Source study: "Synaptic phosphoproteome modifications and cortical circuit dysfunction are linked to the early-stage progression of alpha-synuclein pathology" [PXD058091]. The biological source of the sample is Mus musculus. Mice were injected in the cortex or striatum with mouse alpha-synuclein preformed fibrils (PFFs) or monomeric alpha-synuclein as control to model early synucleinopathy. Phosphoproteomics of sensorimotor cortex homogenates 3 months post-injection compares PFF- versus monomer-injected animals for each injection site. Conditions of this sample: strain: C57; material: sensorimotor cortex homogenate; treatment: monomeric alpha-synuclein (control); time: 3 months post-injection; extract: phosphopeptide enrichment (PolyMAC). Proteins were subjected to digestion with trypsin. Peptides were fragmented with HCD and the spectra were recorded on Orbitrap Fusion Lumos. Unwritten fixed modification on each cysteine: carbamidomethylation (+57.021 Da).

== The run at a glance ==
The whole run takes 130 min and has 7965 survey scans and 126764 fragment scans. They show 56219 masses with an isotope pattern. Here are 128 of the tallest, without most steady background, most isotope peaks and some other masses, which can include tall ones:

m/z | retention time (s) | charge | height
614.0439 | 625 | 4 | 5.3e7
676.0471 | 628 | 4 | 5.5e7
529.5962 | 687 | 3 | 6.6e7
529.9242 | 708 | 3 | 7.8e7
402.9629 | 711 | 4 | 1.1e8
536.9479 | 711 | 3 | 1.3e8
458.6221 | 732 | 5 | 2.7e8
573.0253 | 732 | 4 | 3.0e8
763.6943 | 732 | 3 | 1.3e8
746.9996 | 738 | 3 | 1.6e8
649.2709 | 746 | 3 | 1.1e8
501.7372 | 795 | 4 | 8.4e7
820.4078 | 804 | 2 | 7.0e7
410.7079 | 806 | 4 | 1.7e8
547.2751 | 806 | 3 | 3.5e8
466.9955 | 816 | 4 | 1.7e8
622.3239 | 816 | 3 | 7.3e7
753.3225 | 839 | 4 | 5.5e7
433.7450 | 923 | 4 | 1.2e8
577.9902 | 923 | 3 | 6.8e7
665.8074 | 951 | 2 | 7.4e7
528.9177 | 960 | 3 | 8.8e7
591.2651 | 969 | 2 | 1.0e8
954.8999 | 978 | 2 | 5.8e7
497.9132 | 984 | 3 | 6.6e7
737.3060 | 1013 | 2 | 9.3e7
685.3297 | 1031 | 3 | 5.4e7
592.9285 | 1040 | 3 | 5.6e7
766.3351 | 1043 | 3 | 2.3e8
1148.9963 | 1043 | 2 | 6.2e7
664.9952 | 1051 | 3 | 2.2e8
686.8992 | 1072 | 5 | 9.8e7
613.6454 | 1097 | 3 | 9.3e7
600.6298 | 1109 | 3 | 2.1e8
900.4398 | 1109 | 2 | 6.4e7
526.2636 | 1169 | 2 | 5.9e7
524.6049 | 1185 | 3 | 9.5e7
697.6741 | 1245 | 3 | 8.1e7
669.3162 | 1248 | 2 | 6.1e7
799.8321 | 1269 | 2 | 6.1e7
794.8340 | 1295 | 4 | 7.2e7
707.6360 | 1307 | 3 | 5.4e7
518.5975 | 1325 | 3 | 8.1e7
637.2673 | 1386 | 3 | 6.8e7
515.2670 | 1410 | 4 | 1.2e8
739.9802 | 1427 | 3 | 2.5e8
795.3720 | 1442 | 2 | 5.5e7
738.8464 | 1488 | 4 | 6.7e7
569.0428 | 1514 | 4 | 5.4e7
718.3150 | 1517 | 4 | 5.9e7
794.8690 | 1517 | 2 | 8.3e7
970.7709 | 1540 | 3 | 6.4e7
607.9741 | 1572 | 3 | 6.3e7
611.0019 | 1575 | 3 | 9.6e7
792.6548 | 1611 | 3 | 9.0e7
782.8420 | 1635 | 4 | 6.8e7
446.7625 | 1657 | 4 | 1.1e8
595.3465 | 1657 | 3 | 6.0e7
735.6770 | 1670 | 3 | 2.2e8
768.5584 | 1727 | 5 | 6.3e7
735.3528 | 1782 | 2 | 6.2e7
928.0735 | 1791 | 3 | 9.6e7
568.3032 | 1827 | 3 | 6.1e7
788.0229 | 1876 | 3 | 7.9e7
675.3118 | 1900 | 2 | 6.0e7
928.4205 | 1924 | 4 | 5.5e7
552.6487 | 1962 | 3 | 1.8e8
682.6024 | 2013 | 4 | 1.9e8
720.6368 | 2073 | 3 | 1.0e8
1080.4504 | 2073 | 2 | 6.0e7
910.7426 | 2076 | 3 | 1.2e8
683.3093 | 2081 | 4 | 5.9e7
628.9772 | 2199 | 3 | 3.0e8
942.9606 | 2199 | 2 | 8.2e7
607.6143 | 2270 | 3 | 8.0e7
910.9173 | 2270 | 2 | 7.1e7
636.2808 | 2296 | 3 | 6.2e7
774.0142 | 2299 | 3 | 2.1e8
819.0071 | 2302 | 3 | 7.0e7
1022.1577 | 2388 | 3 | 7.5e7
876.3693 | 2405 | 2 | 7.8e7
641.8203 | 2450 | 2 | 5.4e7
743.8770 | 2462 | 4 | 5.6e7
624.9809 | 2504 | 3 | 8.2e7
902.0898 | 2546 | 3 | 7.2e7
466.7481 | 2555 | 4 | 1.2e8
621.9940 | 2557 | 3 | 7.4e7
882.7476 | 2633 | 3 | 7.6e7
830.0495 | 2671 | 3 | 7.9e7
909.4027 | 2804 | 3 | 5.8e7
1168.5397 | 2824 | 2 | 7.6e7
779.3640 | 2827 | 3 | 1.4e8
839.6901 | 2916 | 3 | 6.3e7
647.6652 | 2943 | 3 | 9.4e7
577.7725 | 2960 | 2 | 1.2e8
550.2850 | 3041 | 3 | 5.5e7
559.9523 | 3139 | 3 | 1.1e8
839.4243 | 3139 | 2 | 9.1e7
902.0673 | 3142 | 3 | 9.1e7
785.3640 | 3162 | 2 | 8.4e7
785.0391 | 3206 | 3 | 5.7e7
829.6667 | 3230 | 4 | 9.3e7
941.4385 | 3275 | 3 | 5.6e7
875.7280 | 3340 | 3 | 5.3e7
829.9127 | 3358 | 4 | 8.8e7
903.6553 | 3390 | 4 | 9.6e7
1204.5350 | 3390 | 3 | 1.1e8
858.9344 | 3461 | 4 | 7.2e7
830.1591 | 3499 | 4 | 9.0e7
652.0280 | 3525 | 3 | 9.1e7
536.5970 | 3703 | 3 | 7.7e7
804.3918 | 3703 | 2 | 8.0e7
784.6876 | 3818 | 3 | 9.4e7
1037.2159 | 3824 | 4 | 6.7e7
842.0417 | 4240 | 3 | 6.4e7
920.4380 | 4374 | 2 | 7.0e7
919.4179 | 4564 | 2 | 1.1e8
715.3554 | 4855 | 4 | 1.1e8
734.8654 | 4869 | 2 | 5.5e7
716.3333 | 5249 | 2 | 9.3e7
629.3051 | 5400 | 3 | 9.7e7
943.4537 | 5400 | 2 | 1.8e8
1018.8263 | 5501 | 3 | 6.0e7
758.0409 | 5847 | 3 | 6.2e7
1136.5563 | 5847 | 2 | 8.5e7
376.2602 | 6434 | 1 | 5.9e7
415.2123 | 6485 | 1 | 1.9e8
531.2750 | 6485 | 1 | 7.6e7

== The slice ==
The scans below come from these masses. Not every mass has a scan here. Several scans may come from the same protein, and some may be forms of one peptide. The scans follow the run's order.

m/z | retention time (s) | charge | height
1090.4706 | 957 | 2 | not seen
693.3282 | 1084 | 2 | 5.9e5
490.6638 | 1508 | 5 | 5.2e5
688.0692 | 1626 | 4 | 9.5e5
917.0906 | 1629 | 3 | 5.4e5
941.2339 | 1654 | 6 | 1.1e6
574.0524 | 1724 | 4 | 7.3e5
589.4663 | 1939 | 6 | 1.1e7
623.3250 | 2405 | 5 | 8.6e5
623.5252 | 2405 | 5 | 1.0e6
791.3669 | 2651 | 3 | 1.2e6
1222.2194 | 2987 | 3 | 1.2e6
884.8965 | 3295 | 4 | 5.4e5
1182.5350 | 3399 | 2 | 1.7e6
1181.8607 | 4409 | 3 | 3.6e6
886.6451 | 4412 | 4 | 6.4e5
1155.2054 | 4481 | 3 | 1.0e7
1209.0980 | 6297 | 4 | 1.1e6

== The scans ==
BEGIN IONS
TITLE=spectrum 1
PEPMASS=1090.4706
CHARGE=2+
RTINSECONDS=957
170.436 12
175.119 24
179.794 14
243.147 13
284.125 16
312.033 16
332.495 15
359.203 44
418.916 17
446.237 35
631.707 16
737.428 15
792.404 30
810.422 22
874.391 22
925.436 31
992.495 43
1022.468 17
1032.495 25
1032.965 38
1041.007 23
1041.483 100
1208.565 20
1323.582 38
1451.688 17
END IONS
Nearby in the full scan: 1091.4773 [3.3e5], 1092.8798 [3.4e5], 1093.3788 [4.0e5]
Peak annotations: y1 = 175.119, y3 = 359.203, y4 = 446.237, y7 = 810.422, y8 = 925.436, b9 = 874.391, y7-H2O = 792.404, y9-H2O = 1022.468, y11-H3PO4 = 1208.565, y12-H3PO4 = 1323.582, y13-H3PO4 = 1451.688, p-H3PO4²⁺ = 1041.483
Top hit: AGESANTKDS(+79.97)VDDNHLSPSR
Chance of being right: 85%
Protein: Potassium voltage-gated channel subfamily B member 2 (Kcnb2, A6H8H5)

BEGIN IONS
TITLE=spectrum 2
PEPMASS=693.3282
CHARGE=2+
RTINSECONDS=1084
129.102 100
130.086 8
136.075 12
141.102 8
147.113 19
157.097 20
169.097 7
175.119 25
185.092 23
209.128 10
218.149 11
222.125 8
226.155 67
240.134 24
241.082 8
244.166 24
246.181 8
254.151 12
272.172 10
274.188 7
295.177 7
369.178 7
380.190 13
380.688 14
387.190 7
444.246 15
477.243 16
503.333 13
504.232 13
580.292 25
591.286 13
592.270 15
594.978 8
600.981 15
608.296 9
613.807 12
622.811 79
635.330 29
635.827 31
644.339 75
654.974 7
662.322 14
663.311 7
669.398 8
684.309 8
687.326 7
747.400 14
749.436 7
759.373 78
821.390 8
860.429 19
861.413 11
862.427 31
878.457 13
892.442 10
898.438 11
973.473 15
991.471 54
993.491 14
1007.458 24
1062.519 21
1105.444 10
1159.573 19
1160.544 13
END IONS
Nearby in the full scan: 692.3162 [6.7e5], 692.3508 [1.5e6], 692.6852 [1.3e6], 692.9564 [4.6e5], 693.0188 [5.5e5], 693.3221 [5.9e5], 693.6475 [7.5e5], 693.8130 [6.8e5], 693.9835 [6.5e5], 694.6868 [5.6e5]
Peak annotations: y1 = 147.113, y6 = 749.436, y7 = 878.457, y8 = 993.491, b2 = 226.155, y1-H2O = 129.102, y1-NH3 = 130.086, y9-H3PO4 = 1062.519, y10-H3PO4 = 1159.573, y10-H3PO4²⁺ = 580.292, b2-NH3 = 209.128, b3-H3PO4 = 295.177, p-H3PO4²⁺ = 644.339, p-H2O²⁺ = 684.309
Top hit: KPS(+79.97)DEEFAVRK
Chance of being right: 99%
Protein: Rho guanine nucleotide exchange factor 7 (Arhgef7, Q9ES28)

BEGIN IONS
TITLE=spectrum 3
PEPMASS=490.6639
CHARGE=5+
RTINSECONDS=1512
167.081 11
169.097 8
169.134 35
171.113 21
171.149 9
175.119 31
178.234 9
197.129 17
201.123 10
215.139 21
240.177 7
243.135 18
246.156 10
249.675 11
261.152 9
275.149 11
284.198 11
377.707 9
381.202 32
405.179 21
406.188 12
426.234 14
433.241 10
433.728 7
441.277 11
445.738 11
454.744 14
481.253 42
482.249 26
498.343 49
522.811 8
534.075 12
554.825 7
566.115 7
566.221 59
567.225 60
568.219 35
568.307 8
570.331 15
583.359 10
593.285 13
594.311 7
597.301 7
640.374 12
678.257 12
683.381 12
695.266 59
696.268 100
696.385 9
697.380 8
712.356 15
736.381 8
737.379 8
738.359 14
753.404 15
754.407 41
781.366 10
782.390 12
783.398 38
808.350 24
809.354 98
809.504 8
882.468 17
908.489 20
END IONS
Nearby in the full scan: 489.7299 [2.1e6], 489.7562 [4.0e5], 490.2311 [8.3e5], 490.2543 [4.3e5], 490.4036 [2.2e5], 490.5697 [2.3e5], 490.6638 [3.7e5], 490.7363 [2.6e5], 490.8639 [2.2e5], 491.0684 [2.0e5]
Peak annotations: y1 = 175.119, y4 = 498.343, y4²⁺ = 249.675, y7 = 908.489, y7²⁺ = 454.744, b3 = 381.202, b5²⁺ = 275.149, y7-H2O²⁺ = 445.738, y8-H3PO4²⁺ = 441.277, b12-H2O²⁺ = 594.311
Top hit: RSHPASASAPRSPPAATT(+79.97)KPLLR
Chance of being right: 25%
Also possible: RSHPAS(+79.97)ASAPRSPPAATTKPLLR, probability 25%; RSHPASASAPRSPPAAT(+79.97)TKPLLR, probability 20%; RSHPASAS(+79.97)APRSPPAATTKPLLR, probability 10%
The site of the modification is ambiguous.
Protein: Membrane progesterone receptor epsilon (Paqr9, Q6TCG2)
Looks chimeric with: GLLECCAR, 2+, precursor 489.73. Ions: b2 = 171.113, y2 = 246.156, b3 = 284.198, y3 = 406.188, y4 = 566.221, y5 = 695.266, y6 = 808.350

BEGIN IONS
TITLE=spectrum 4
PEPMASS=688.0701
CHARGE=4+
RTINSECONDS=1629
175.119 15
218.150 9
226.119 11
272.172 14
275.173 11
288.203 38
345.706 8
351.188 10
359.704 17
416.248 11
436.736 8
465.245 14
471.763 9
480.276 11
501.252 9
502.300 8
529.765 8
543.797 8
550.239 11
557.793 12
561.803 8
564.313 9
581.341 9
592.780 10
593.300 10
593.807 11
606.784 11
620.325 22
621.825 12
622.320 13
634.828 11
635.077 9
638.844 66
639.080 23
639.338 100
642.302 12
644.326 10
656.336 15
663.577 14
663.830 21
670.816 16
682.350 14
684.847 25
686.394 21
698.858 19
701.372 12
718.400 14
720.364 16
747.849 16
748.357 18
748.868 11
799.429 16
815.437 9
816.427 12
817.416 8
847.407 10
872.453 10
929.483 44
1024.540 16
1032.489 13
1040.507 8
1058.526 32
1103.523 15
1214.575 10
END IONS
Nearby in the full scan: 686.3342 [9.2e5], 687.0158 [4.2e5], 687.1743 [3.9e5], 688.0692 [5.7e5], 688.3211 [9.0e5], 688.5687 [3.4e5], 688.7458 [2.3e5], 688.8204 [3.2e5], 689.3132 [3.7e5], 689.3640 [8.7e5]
Peak annotations: y1 = 175.119, y2 = 272.172, y6 = 686.394, y7 = 815.437, y8 = 872.453, y8²⁺ = 436.736, y9 = 929.483, y9²⁺ = 465.245, y10 = 1058.526, y10²⁺ = 529.765, y13²⁺ = 656.336, y14²⁺ = 684.847, y15²⁺ = 720.364, y10-H2O = 1040.507, b6-H3PO4 = 620.325, b10-H3PO4²⁺ = 550.239, b11-H3PO4²⁺ = 606.784, b12-H3PO4²⁺ = 642.302, b13-H3PO4²⁺ = 670.816, b15-H3PO4²⁺ = 747.849, p-H3PO4⁴⁺ = 663.577, internal AGP = 226.119, p-H3PO4⁴⁺+i = 663.830, b15-H3PO4²⁺+i = 748.357
Top hit: GSLS(+79.97)RHPSS(+79.97)QLAGPGVEGGEGTQKPR
Chance of being right: 25%
Also possible: GS(+79.97)LSRHPSS(+79.97)QLAGPGVEGGEGTQKPR, probability 25%; GSLS(+79.97)RHPS(+79.97)SQLAGPGVEGGEGTQKPR, probability 20%; GS(+79.97)LSRHPS(+79.97)SQLAGPGVEGGEGTQKPR, probability 20%
The site of the modification is ambiguous.
Protein: Proline-rich transmembrane protein 2 (Prrt2, E9PUL5)

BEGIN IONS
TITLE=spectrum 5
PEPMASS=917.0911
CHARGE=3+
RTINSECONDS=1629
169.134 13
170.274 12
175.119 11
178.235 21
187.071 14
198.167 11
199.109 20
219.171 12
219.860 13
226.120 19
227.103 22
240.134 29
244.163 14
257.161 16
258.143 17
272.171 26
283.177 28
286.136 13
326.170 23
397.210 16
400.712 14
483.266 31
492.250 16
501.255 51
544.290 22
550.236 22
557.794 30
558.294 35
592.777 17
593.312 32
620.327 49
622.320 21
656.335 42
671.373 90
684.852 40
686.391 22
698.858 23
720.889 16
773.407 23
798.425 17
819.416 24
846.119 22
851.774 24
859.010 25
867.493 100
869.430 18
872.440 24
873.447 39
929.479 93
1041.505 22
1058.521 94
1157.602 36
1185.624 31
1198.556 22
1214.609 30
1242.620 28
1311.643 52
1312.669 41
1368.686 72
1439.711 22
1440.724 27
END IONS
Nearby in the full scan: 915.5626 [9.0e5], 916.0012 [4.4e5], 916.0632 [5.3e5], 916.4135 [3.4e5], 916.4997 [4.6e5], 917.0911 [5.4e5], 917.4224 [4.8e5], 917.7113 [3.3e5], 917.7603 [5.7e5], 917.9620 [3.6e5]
Peak annotations: y1 = 175.119, y2 = 272.171, y6 = 686.391, y9 = 929.479, y10 = 1058.521, y11 = 1157.602, y12 = 1214.609, y13 = 1311.643, y13²⁺ = 656.335, y14 = 1368.686, y14²⁺ = 684.852, y15 = 1439.711, b3 = 258.143, y7-NH3 = 798.425, y10-NH3 = 1041.505, b3-H2O = 240.134, b5-H3PO4 = 483.266, b6-H3PO4 = 620.327, b10-H3PO4²⁺ = 550.236, internal EG = 187.071, internal AGP = 226.120, internal QK = 257.161, y15+i = 1440.724
Top hit: GSLS(+79.97)RHPSS(+79.97)QLAGPGVEGGEGTQKPR
Chance of being right: 30%
Also possible: GSLS(+79.97)RHPS(+79.97)SQLAGPGVEGGEGTQKPR, probability 30%; GS(+79.97)LSRHPSS(+79.97)QLAGPGVEGGEGTQKPR, probability 15%; GS(+79.97)LSRHPS(+79.97)SQLAGPGVEGGEGTQKPR, probability 15%
The site of the modification is ambiguous.
Protein: Proline-rich transmembrane protein 2 (Prrt2, E9PUL5)

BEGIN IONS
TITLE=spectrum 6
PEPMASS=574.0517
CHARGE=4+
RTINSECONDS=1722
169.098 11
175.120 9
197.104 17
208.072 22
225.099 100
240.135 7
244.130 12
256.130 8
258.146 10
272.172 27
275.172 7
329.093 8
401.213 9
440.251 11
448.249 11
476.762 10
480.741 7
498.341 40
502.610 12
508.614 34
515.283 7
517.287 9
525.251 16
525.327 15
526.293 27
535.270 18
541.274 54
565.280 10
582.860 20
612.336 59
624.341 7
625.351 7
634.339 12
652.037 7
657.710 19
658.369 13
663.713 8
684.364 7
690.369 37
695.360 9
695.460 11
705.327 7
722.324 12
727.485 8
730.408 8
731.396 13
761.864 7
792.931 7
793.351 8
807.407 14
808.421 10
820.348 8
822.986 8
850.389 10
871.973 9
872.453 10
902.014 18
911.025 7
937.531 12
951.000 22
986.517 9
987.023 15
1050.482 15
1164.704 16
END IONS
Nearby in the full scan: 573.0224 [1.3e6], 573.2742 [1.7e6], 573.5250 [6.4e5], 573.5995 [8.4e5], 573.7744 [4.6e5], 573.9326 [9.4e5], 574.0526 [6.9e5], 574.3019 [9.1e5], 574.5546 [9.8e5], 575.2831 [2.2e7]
Peak annotations: y1 = 175.120, y4 = 498.341, y6 = 727.485, y11 = 1164.704, y11²⁺ = 582.860, y14²⁺ = 792.931, y16²⁺ = 871.973, y18²⁺ = 951.000, y18³⁺ = 634.339, y19²⁺ = 986.517, y20³⁺ = 690.369, b2 = 225.099, y10-H2O²⁺ = 525.327, y16-H3PO4²⁺ = 822.986, y18-H3PO4²⁺ = 902.014, y19-H3PO4²⁺ = 937.531, a2 = 197.104, internal PAA = 240.135, internal AAT = 244.130, internal PAS = 256.130, y19²⁺+i = 987.023
Top hit: SHPASASAPRS(+79.97)PPAATTKPLLR
Chance of being right: 60%
Also possible: SHPASASAPRSPPAAT(+79.97)TKPLLR, probability 20%; SHPASAS(+79.97)APRSPPAATTKPLLR, probability 10%
The site of the modification is ambiguous.
Protein: Membrane progesterone receptor epsilon (Paqr9, Q6TCG2)

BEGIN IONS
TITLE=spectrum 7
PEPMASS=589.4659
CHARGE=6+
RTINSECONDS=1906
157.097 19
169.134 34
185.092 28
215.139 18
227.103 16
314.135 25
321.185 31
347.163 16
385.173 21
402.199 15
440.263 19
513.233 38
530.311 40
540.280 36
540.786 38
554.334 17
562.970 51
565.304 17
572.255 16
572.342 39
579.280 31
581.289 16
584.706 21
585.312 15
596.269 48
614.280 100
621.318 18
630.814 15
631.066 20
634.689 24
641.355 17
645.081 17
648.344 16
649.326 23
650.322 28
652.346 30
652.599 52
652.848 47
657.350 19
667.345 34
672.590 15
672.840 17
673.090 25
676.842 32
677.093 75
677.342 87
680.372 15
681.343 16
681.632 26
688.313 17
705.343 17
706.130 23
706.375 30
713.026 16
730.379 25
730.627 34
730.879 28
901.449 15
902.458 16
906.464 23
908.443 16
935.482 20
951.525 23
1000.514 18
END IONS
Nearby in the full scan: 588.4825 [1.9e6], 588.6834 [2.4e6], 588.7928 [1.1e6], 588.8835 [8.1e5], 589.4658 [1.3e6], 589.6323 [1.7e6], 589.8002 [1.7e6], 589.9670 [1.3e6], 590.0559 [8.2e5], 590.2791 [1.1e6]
Peak annotations: none made
Top hit: unassigned

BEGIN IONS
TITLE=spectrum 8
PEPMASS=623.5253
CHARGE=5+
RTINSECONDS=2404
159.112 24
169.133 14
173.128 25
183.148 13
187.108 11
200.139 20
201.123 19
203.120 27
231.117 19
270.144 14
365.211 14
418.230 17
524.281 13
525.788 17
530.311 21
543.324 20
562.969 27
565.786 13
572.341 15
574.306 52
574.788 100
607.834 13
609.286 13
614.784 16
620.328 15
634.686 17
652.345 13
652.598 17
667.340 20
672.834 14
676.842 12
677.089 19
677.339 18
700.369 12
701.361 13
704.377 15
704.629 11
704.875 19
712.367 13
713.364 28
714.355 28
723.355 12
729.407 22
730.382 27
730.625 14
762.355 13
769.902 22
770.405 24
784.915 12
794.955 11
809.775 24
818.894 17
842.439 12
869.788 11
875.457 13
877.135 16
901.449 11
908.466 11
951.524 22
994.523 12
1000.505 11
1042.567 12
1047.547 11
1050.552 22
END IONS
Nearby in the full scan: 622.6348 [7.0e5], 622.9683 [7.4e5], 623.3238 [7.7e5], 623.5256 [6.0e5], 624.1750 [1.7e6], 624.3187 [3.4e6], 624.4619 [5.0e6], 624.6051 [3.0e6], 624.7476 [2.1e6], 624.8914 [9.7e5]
Peak annotations: y4 = 418.230, y7 = 729.407, y7²⁺ = 365.211, y10 = 1050.552, y10²⁺ = 525.788, y23³⁺ = 842.439, b2 = 201.123, y19-H3PO4²⁺ = 994.523, b3-H2O = 270.144, b7-H2O = 667.340, a2 = 173.128
Top hit: VTSVSNPTIKPHSVPS(+79.97)HTLPSHPLTPSSK via the M+1 peak
Chance of being right: 25%
Also possible: VTSVSNPTIKPHSVPSHT(+79.97)LPSHPLTPSSK via the M+1 peak, probability 20%; VTSVSNPTIKPHS(+79.97)VPSHTLPSHPLTPSSK via the M+1 peak, probability 15%
The site of the modification is ambiguous.
Protein: Rho guanine nucleotide exchange factor 7 (Arhgef7, Q9ES28), if the peptide is right

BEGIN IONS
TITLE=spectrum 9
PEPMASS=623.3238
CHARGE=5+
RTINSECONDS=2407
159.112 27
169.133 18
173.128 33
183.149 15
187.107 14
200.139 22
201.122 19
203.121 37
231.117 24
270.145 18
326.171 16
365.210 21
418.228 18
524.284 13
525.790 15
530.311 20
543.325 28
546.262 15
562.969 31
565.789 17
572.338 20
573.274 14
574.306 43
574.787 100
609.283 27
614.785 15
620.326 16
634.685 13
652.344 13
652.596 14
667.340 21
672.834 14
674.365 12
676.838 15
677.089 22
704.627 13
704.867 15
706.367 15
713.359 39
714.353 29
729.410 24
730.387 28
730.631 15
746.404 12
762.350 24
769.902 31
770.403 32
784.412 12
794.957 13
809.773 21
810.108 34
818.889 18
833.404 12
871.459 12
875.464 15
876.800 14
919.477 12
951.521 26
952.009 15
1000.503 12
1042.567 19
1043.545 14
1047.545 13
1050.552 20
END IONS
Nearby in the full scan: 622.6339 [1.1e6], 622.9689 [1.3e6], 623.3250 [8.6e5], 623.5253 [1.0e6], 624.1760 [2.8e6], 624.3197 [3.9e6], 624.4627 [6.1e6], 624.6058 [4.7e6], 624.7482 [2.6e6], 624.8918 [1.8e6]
Peak annotations: y4 = 418.228, y7 = 729.410, y7²⁺ = 365.210, y10 = 1050.552, y10²⁺ = 525.790, y12²⁺ = 672.834, y15²⁺ = 833.404, b2 = 201.122, y15-H3PO4²⁺ = 784.412, b3-H2O = 270.145, b7-H2O = 667.340, a2 = 173.128
Top hit: VTSVSNPTIKPHSVPSHT(+79.97)LPSHPLTPSSK
Chance of being right: 30%
Also possible: VTSVSNPTIKPHSVPS(+79.97)HTLPSHPLTPSSK, probability 30%
The site of the modification is ambiguous.
Protein: Rho guanine nucleotide exchange factor 7 (Arhgef7, Q9ES28), if the peptide is right

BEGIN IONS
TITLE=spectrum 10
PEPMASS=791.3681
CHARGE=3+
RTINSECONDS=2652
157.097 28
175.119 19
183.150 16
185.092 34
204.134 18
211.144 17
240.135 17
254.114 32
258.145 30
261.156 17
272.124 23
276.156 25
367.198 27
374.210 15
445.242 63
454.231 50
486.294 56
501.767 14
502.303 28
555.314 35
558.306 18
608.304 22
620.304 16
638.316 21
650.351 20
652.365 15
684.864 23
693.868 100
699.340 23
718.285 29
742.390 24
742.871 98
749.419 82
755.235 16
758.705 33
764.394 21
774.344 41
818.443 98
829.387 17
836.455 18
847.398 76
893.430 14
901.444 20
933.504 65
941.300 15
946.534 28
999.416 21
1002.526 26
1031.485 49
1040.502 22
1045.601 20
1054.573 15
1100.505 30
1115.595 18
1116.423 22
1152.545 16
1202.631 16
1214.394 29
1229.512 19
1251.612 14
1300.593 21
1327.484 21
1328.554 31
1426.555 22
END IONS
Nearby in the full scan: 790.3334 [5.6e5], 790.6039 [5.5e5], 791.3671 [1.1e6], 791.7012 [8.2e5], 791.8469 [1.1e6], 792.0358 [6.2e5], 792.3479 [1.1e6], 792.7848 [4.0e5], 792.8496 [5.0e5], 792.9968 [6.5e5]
Peak annotations: y2 = 261.156, y4 = 445.242, y5 = 608.304, y7 = 818.443, y8 = 946.534, y9 = 1045.601, b7 = 755.235, b9 = 941.300, b12 = 1214.394, b13 = 1327.484, b14 = 1426.555, b12-H3PO4 = 1116.423, b13-H3PO4 = 1229.512, p-H3PO4³⁺ = 758.705, internal PLY = 374.210, internal KPLY = 502.303
Top hit: RSS(+79.97)DGGDGEGSELVKPLYPSNK
Chance of being right: 50%
Also possible: RS(+79.97)SDGGDGEGSELVKPLYPSNK, probability 40%
The site of the modification is ambiguous.
Protein: Serine/threonine-protein kinase Nek4 (Nek4, Q9Z1J2)

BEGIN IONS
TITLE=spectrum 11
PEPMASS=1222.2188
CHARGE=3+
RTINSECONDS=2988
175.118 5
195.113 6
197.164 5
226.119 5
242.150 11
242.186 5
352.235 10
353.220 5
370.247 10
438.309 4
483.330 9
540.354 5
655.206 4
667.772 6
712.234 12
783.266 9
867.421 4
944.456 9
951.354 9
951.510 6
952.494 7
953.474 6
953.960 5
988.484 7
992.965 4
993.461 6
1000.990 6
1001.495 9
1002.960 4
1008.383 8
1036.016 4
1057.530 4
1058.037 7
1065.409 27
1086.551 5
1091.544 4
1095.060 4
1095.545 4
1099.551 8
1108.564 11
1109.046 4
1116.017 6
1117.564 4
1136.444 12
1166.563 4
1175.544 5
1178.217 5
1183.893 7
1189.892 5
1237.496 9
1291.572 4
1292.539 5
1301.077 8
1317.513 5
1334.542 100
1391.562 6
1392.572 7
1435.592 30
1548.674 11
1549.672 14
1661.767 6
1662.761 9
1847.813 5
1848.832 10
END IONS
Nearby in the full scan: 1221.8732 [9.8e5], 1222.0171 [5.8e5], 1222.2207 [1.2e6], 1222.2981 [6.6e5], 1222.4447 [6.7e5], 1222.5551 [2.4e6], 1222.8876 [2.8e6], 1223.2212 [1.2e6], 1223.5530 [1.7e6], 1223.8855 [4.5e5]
Peak annotations: y1 = 175.118, y4 = 655.206, y5 = 712.234, y6 = 783.266, y8 = 951.354, y9 = 1008.383, y10 = 1065.409, y11 = 1136.444, y12 = 1237.496, y13 = 1334.542, y13²⁺ = 667.772, y14 = 1435.592, y15 = 1548.674, y16 = 1661.767, y18 = 1847.813, b2 = 242.186, b3 = 370.247, b4 = 483.330, b5 = 540.354, y13-NH3 = 1317.513, y26-H3PO4²⁺ = 1291.572, b3-H2O = 352.235, b3-NH3 = 353.220, b16-H2O = 1662.761, b19-H3PO4²⁺ = 953.474, internal GPA = 226.119, internal LQ = 242.150, y15+i = 1549.672, y18+i = 1848.832
Top hit: KLQLGTSQEGQGQTGS(+79.97)HGELLTPTAGGPAAGCCCR
Chance of being right: 45%
Also possible: KLQLGTSQEGQGQT(+79.97)GSHGELLTPTAGGPAAGCCCR, probability 40%; KLQLGTS(+79.97)QEGQGQTGSHGELLTPTAGGPAAGCCCR, probability 10%; KLQLGT(+79.97)SQEGQGQTGSHGELLTPTAGGPAAGCCCR, probability 5%
The site of the modification is ambiguous.
Protein: Calcium/calmodulin-dependent protein kinase type 1 (Camk1, Q91YS8)

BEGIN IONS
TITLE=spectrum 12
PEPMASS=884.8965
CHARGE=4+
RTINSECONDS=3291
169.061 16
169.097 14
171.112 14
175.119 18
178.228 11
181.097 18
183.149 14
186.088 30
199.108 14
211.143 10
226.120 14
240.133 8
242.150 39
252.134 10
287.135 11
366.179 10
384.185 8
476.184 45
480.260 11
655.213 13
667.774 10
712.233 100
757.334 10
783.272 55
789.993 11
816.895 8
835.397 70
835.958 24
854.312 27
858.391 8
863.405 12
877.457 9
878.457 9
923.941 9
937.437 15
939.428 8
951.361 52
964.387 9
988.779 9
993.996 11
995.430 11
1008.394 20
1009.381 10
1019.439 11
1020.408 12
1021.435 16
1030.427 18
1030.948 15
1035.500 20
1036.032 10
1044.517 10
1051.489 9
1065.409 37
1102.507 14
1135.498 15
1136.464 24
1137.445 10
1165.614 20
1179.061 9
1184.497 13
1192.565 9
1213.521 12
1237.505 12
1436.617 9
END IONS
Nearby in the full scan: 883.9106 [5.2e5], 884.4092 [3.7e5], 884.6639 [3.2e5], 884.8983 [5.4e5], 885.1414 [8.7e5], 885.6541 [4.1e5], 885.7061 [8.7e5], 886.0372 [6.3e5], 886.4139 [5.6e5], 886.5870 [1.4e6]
Peak annotations: y1 = 175.119, y4 = 655.213, y5 = 712.233, y6 = 783.272, y7 = 854.312, y8 = 951.361, y8²⁺ = 476.184, y9 = 1008.394, y10 = 1065.409, y12 = 1237.505, y13²⁺ = 667.774, b2 = 242.150, b20²⁺ = 1051.489, internal AGG = 186.088, internal GPA = 226.120, internal PAA = 240.133, internal GQT = 287.135
Top hit: LQLGTS(+79.97)QEGQGQTGSHGELLTPTAGGPAAGCCCR
Chance of being right: 35%
Also possible: LQLGT(+79.97)SQEGQGQTGSHGELLTPTAGGPAAGCCCR, probability 20%; LQLGTSQEGQGQTGS(+79.97)HGELLTPTAGGPAAGCCCR, probability 10%; LQLGTSQEGQGQT(+79.97)GSHGELLTPTAGGPAAGCCCR, probability 10%
The site of the modification is ambiguous.
Protein: Calcium/calmodulin-dependent protein kinase type 1 (Camk1, Q91YS8), if the peptide is right

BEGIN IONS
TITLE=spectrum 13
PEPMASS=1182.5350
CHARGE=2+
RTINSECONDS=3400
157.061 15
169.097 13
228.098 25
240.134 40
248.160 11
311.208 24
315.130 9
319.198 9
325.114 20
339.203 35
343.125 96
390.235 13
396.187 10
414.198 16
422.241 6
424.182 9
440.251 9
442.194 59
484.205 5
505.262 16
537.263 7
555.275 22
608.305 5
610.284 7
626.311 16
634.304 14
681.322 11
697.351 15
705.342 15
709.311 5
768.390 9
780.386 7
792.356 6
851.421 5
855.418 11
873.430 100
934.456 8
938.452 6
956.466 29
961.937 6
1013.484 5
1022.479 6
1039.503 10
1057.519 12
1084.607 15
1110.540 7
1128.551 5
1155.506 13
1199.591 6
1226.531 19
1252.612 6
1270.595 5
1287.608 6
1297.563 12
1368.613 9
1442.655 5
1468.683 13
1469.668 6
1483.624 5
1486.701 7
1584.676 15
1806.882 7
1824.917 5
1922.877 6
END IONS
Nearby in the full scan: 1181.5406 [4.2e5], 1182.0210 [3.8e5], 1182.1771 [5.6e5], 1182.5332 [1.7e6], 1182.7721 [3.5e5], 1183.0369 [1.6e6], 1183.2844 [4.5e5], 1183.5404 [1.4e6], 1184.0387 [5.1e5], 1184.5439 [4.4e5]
Peak annotations: b3 = 315.130, b12 = 1297.563, y5-NH3 = 709.311
Top hit: QADPSPNCLADKPGDARDS(+79.97)LR via the M+1 peak
Chance of being right: 25%
Protein: Potassium voltage-gated channel subfamily B member 2 (Kcnb2, A6H8H5), if the peptide is right

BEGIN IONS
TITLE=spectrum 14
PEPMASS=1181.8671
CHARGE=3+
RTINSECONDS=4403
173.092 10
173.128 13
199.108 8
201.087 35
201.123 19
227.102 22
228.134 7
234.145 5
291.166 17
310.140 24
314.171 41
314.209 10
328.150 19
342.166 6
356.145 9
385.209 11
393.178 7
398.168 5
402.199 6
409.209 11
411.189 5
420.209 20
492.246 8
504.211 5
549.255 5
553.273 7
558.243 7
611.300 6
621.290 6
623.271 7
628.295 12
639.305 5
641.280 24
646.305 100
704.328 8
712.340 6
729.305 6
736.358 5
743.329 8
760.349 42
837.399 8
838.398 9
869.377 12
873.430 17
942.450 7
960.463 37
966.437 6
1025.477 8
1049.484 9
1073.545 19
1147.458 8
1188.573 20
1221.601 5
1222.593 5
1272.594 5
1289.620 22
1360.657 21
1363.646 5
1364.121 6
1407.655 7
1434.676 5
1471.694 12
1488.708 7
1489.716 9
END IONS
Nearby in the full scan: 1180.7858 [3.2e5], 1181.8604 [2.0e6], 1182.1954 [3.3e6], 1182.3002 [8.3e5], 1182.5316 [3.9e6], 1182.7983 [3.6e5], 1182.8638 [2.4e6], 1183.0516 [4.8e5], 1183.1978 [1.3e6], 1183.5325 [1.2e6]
Peak annotations: y2 = 234.145, y3 = 291.166, y4 = 420.209, y5 = 549.255, y6 = 646.305, y7 = 760.349, y8 = 873.430, y9 = 960.463, y10 = 1073.545, y11 = 1188.573, y12 = 1289.620, y13 = 1360.657, y14 = 1488.708, b2 = 201.087, b3 = 314.171, b4 = 385.209, b6 = 611.300, y4-H2O = 402.199, y6-H2O = 628.295, y12-NH3 = 1272.594, y14-NH3 = 1471.694, b10-H3PO4 = 1025.477, b12-H3PO4 = 1221.601, a2 = 173.092, internal TV-CO = 173.128, internal PE-CO = 199.108, internal TV = 201.123, internal PE = 227.102, internal VQ = 228.134, internal PET-H2O = 310.140, internal LSL = 314.209, internal PET = 328.150, internal PEE = 356.145, internal PETTE = 558.243, b12-H3PO4+i = 1222.593, y14+i = 1489.716
Top hit: AELAPETTET(+79.97)PVET(+79.97)PETVQATDLSLNPEEGSK
Chance of being right: 50%
Also possible: AELAPETT(+79.97)ETPVET(+79.97)PETVQATDLSLNPEEGSK, probability 20%; AELAPET(+79.97)TETPVET(+79.97)PETVQATDLSLNPEEGSK, probability 5%
The site of the modification is ambiguous.
Protein: Proline-rich transmembrane protein 2 (Prrt2, E9PUL5), if the peptide is right

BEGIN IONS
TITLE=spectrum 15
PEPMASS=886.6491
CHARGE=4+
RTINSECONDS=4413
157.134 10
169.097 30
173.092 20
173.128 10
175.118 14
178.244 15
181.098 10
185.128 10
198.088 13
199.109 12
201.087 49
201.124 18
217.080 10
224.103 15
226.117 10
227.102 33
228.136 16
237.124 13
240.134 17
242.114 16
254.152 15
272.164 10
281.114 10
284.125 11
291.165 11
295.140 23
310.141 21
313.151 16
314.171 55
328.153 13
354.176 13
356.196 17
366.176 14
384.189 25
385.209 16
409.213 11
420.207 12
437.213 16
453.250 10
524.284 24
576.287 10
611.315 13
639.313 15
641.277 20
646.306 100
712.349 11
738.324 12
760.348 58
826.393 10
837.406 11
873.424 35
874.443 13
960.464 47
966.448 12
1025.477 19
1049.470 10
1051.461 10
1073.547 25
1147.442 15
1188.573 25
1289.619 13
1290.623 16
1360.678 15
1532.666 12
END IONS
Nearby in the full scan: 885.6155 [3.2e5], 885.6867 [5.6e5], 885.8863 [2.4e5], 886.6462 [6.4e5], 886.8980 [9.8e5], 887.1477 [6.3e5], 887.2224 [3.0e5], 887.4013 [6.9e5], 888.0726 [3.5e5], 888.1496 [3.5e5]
Peak annotations: y3 = 291.165, y4 = 420.207, y6 = 646.306, y7 = 760.348, y8 = 873.424, y8²⁺ = 437.213, y9 = 960.464, y10 = 1073.547, y11 = 1188.573, y12 = 1289.619, y13 = 1360.678, b2 = 201.087, b3 = 314.171, b4 = 385.209, b7 = 712.349, b10-H3PO4 = 1025.477, a2 = 173.092, internal LA-CO = 157.134, internal AP = 169.097, internal TV-CO = 173.128, internal LA = 185.128, internal PE-CO = 199.109, internal TV = 201.124, internal TD = 217.080, internal PE = 227.102, internal VQ = 228.136, internal PET-H2O = 310.141, internal PET = 328.153, y12+i = 1290.623
Top hit: AELAPETTET(+79.97)PVET(+79.97)PETVQATDLSLNPEEGSK
Chance of being right: 60%
Also possible: AELAPETTET(+79.97)PVETPET(+79.97)VQATDLSLNPEEGSK, probability 10%; AELAPETT(+79.97)ETPVET(+79.97)PETVQATDLSLNPEEGSK, probability 10%; AELAPETTETPVET(+79.97)PET(+79.97)VQATDLSLNPEEGSK, probability 5%
The site of the modification is ambiguous.
Protein: Proline-rich transmembrane protein 2 (Prrt2, E9PUL5)

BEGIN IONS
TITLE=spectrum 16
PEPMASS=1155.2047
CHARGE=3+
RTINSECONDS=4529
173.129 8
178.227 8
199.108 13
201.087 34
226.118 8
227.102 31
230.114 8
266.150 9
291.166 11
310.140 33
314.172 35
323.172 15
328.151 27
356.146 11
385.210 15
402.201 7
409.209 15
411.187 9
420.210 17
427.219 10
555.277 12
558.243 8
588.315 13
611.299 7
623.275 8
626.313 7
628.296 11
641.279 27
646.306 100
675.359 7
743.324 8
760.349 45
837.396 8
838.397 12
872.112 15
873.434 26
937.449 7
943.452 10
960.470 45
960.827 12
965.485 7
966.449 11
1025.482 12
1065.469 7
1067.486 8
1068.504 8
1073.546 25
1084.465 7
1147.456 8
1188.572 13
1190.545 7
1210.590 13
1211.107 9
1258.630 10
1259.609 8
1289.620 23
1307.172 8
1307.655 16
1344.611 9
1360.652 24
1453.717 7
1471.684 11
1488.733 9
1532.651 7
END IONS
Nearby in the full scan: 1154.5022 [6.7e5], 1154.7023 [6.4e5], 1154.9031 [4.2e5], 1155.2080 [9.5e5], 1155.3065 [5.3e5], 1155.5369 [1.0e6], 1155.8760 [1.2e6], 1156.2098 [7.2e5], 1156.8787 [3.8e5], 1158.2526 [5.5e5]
Peak annotations: y3 = 291.166, y4 = 420.210, y6 = 646.306, y7 = 760.349, y8 = 873.434, y9 = 960.470, y10 = 1073.546, y11 = 1188.572, y12 = 1289.620, y13 = 1360.652, y14 = 1488.733, b2 = 201.087, b3 = 314.172, b4 = 385.210, b6 = 611.299, y4-H2O = 402.201, y6-H2O = 628.296, y7-NH3 = 743.324, y9-NH3 = 943.452, y14-NH3 = 1471.684, b10-H3PO4 = 1025.482, internal TP = 199.108, internal PE = 227.102, internal PET-H2O = 310.140, internal PET = 328.151, internal PEE = 356.146, internal PVET = 427.219, internal PETVQ = 555.277, internal PETTE = 558.243, internal PETVQA = 626.313
Top hit: AELAPETTET(+79.97)PVETPETVQATDLSLNPEEGSK
Chance of being right: 40%
Also possible: AELAPETTETPVET(+79.97)PETVQATDLSLNPEEGSK, probability 35%; AELAPETT(+79.97)ETPVETPETVQATDLSLNPEEGSK, probability 10%; AELAPET(+79.97)TETPVETPETVQATDLSLNPEEGSK, probability 10%
The site of the modification is ambiguous.
Protein: Proline-rich transmembrane protein 2 (Prrt2, E9PUL5)

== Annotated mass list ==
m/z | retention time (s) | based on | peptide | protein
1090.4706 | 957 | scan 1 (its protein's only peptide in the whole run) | AGESANTKDS(+79.97)VDDNHLSPSR | Kcnb2 (rests on one peptide)
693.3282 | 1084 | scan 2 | KPS(+79.97)DEEFAVRK | Arhgef7
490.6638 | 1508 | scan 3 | RSHPASASAPRSPPAATT(+79.97)KPLLR (site uncertain) | Paqr9
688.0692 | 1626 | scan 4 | GSLS(+79.97)RHPSS(+79.97)QLAGPGVEGGEGTQKPR (site uncertain) | Prrt2
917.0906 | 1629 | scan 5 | GSLS(+79.97)RHPSS(+79.97)QLAGPGVEGGEGTQKPR (site uncertain) | Prrt2
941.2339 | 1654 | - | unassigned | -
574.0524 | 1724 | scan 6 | SHPASASAPRS(+79.97)PPAATTKPLLR (site uncertain) | Paqr9
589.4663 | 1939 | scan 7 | unassigned | -
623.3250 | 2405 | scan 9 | VTSVSNPTIKPHSVPSHT(+79.97)LPSHPLTPSSK (only a guess) | Arhgef7, if the peptide is right
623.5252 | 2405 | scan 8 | VTSVSNPTIKPHSVPS(+79.97)HTLPSHPLTPSSK via the M+1 peak (only a guess) | Arhgef7, if the peptide is right
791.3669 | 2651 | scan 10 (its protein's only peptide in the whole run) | RSS(+79.97)DGGDGEGSELVKPLYPSNK (site uncertain) | Nek4 (rests on one peptide)
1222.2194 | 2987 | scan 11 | KLQLGTSQEGQGQTGS(+79.97)HGELLTPTAGGPAAGCCCR (site uncertain) | Camk1
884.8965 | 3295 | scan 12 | LQLGTS(+79.97)QEGQGQTGSHGELLTPTAGGPAAGCCCR (only a guess) | Camk1, if the peptide is right
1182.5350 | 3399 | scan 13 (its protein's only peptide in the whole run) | QADPSPNCLADKPGDARDS(+79.97)LR via the M+1 peak (only a guess) | Kcnb2, if the peptide is right (rests on one peptide)
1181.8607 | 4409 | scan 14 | AELAPETTET(+79.97)PVET(+79.97)PETVQATDLSLNPEEGSK (only a guess) | Prrt2, if the peptide is right
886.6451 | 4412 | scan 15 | AELAPETTET(+79.97)PVET(+79.97)PETVQATDLSLNPEEGSK (site uncertain) | Prrt2
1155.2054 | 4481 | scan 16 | AELAPETTET(+79.97)PVETPETVQATDLSLNPEEGSK (site uncertain) | Prrt2
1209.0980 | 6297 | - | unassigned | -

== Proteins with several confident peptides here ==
- Scans 3 and 6: 2 peptides of Membrane progesterone receptor epsilon (Paqr9, Q6TCG2). These scans cover residues 22-44 of its 375 residues.
- Scans 4, 5, 15 and 16: 2 peptides of Proline-rich transmembrane protein 2 (Prrt2, E9PUL5). These scans cover residues 65-96 and 247-272 of its 346 residues. Scan 14 may belong here too.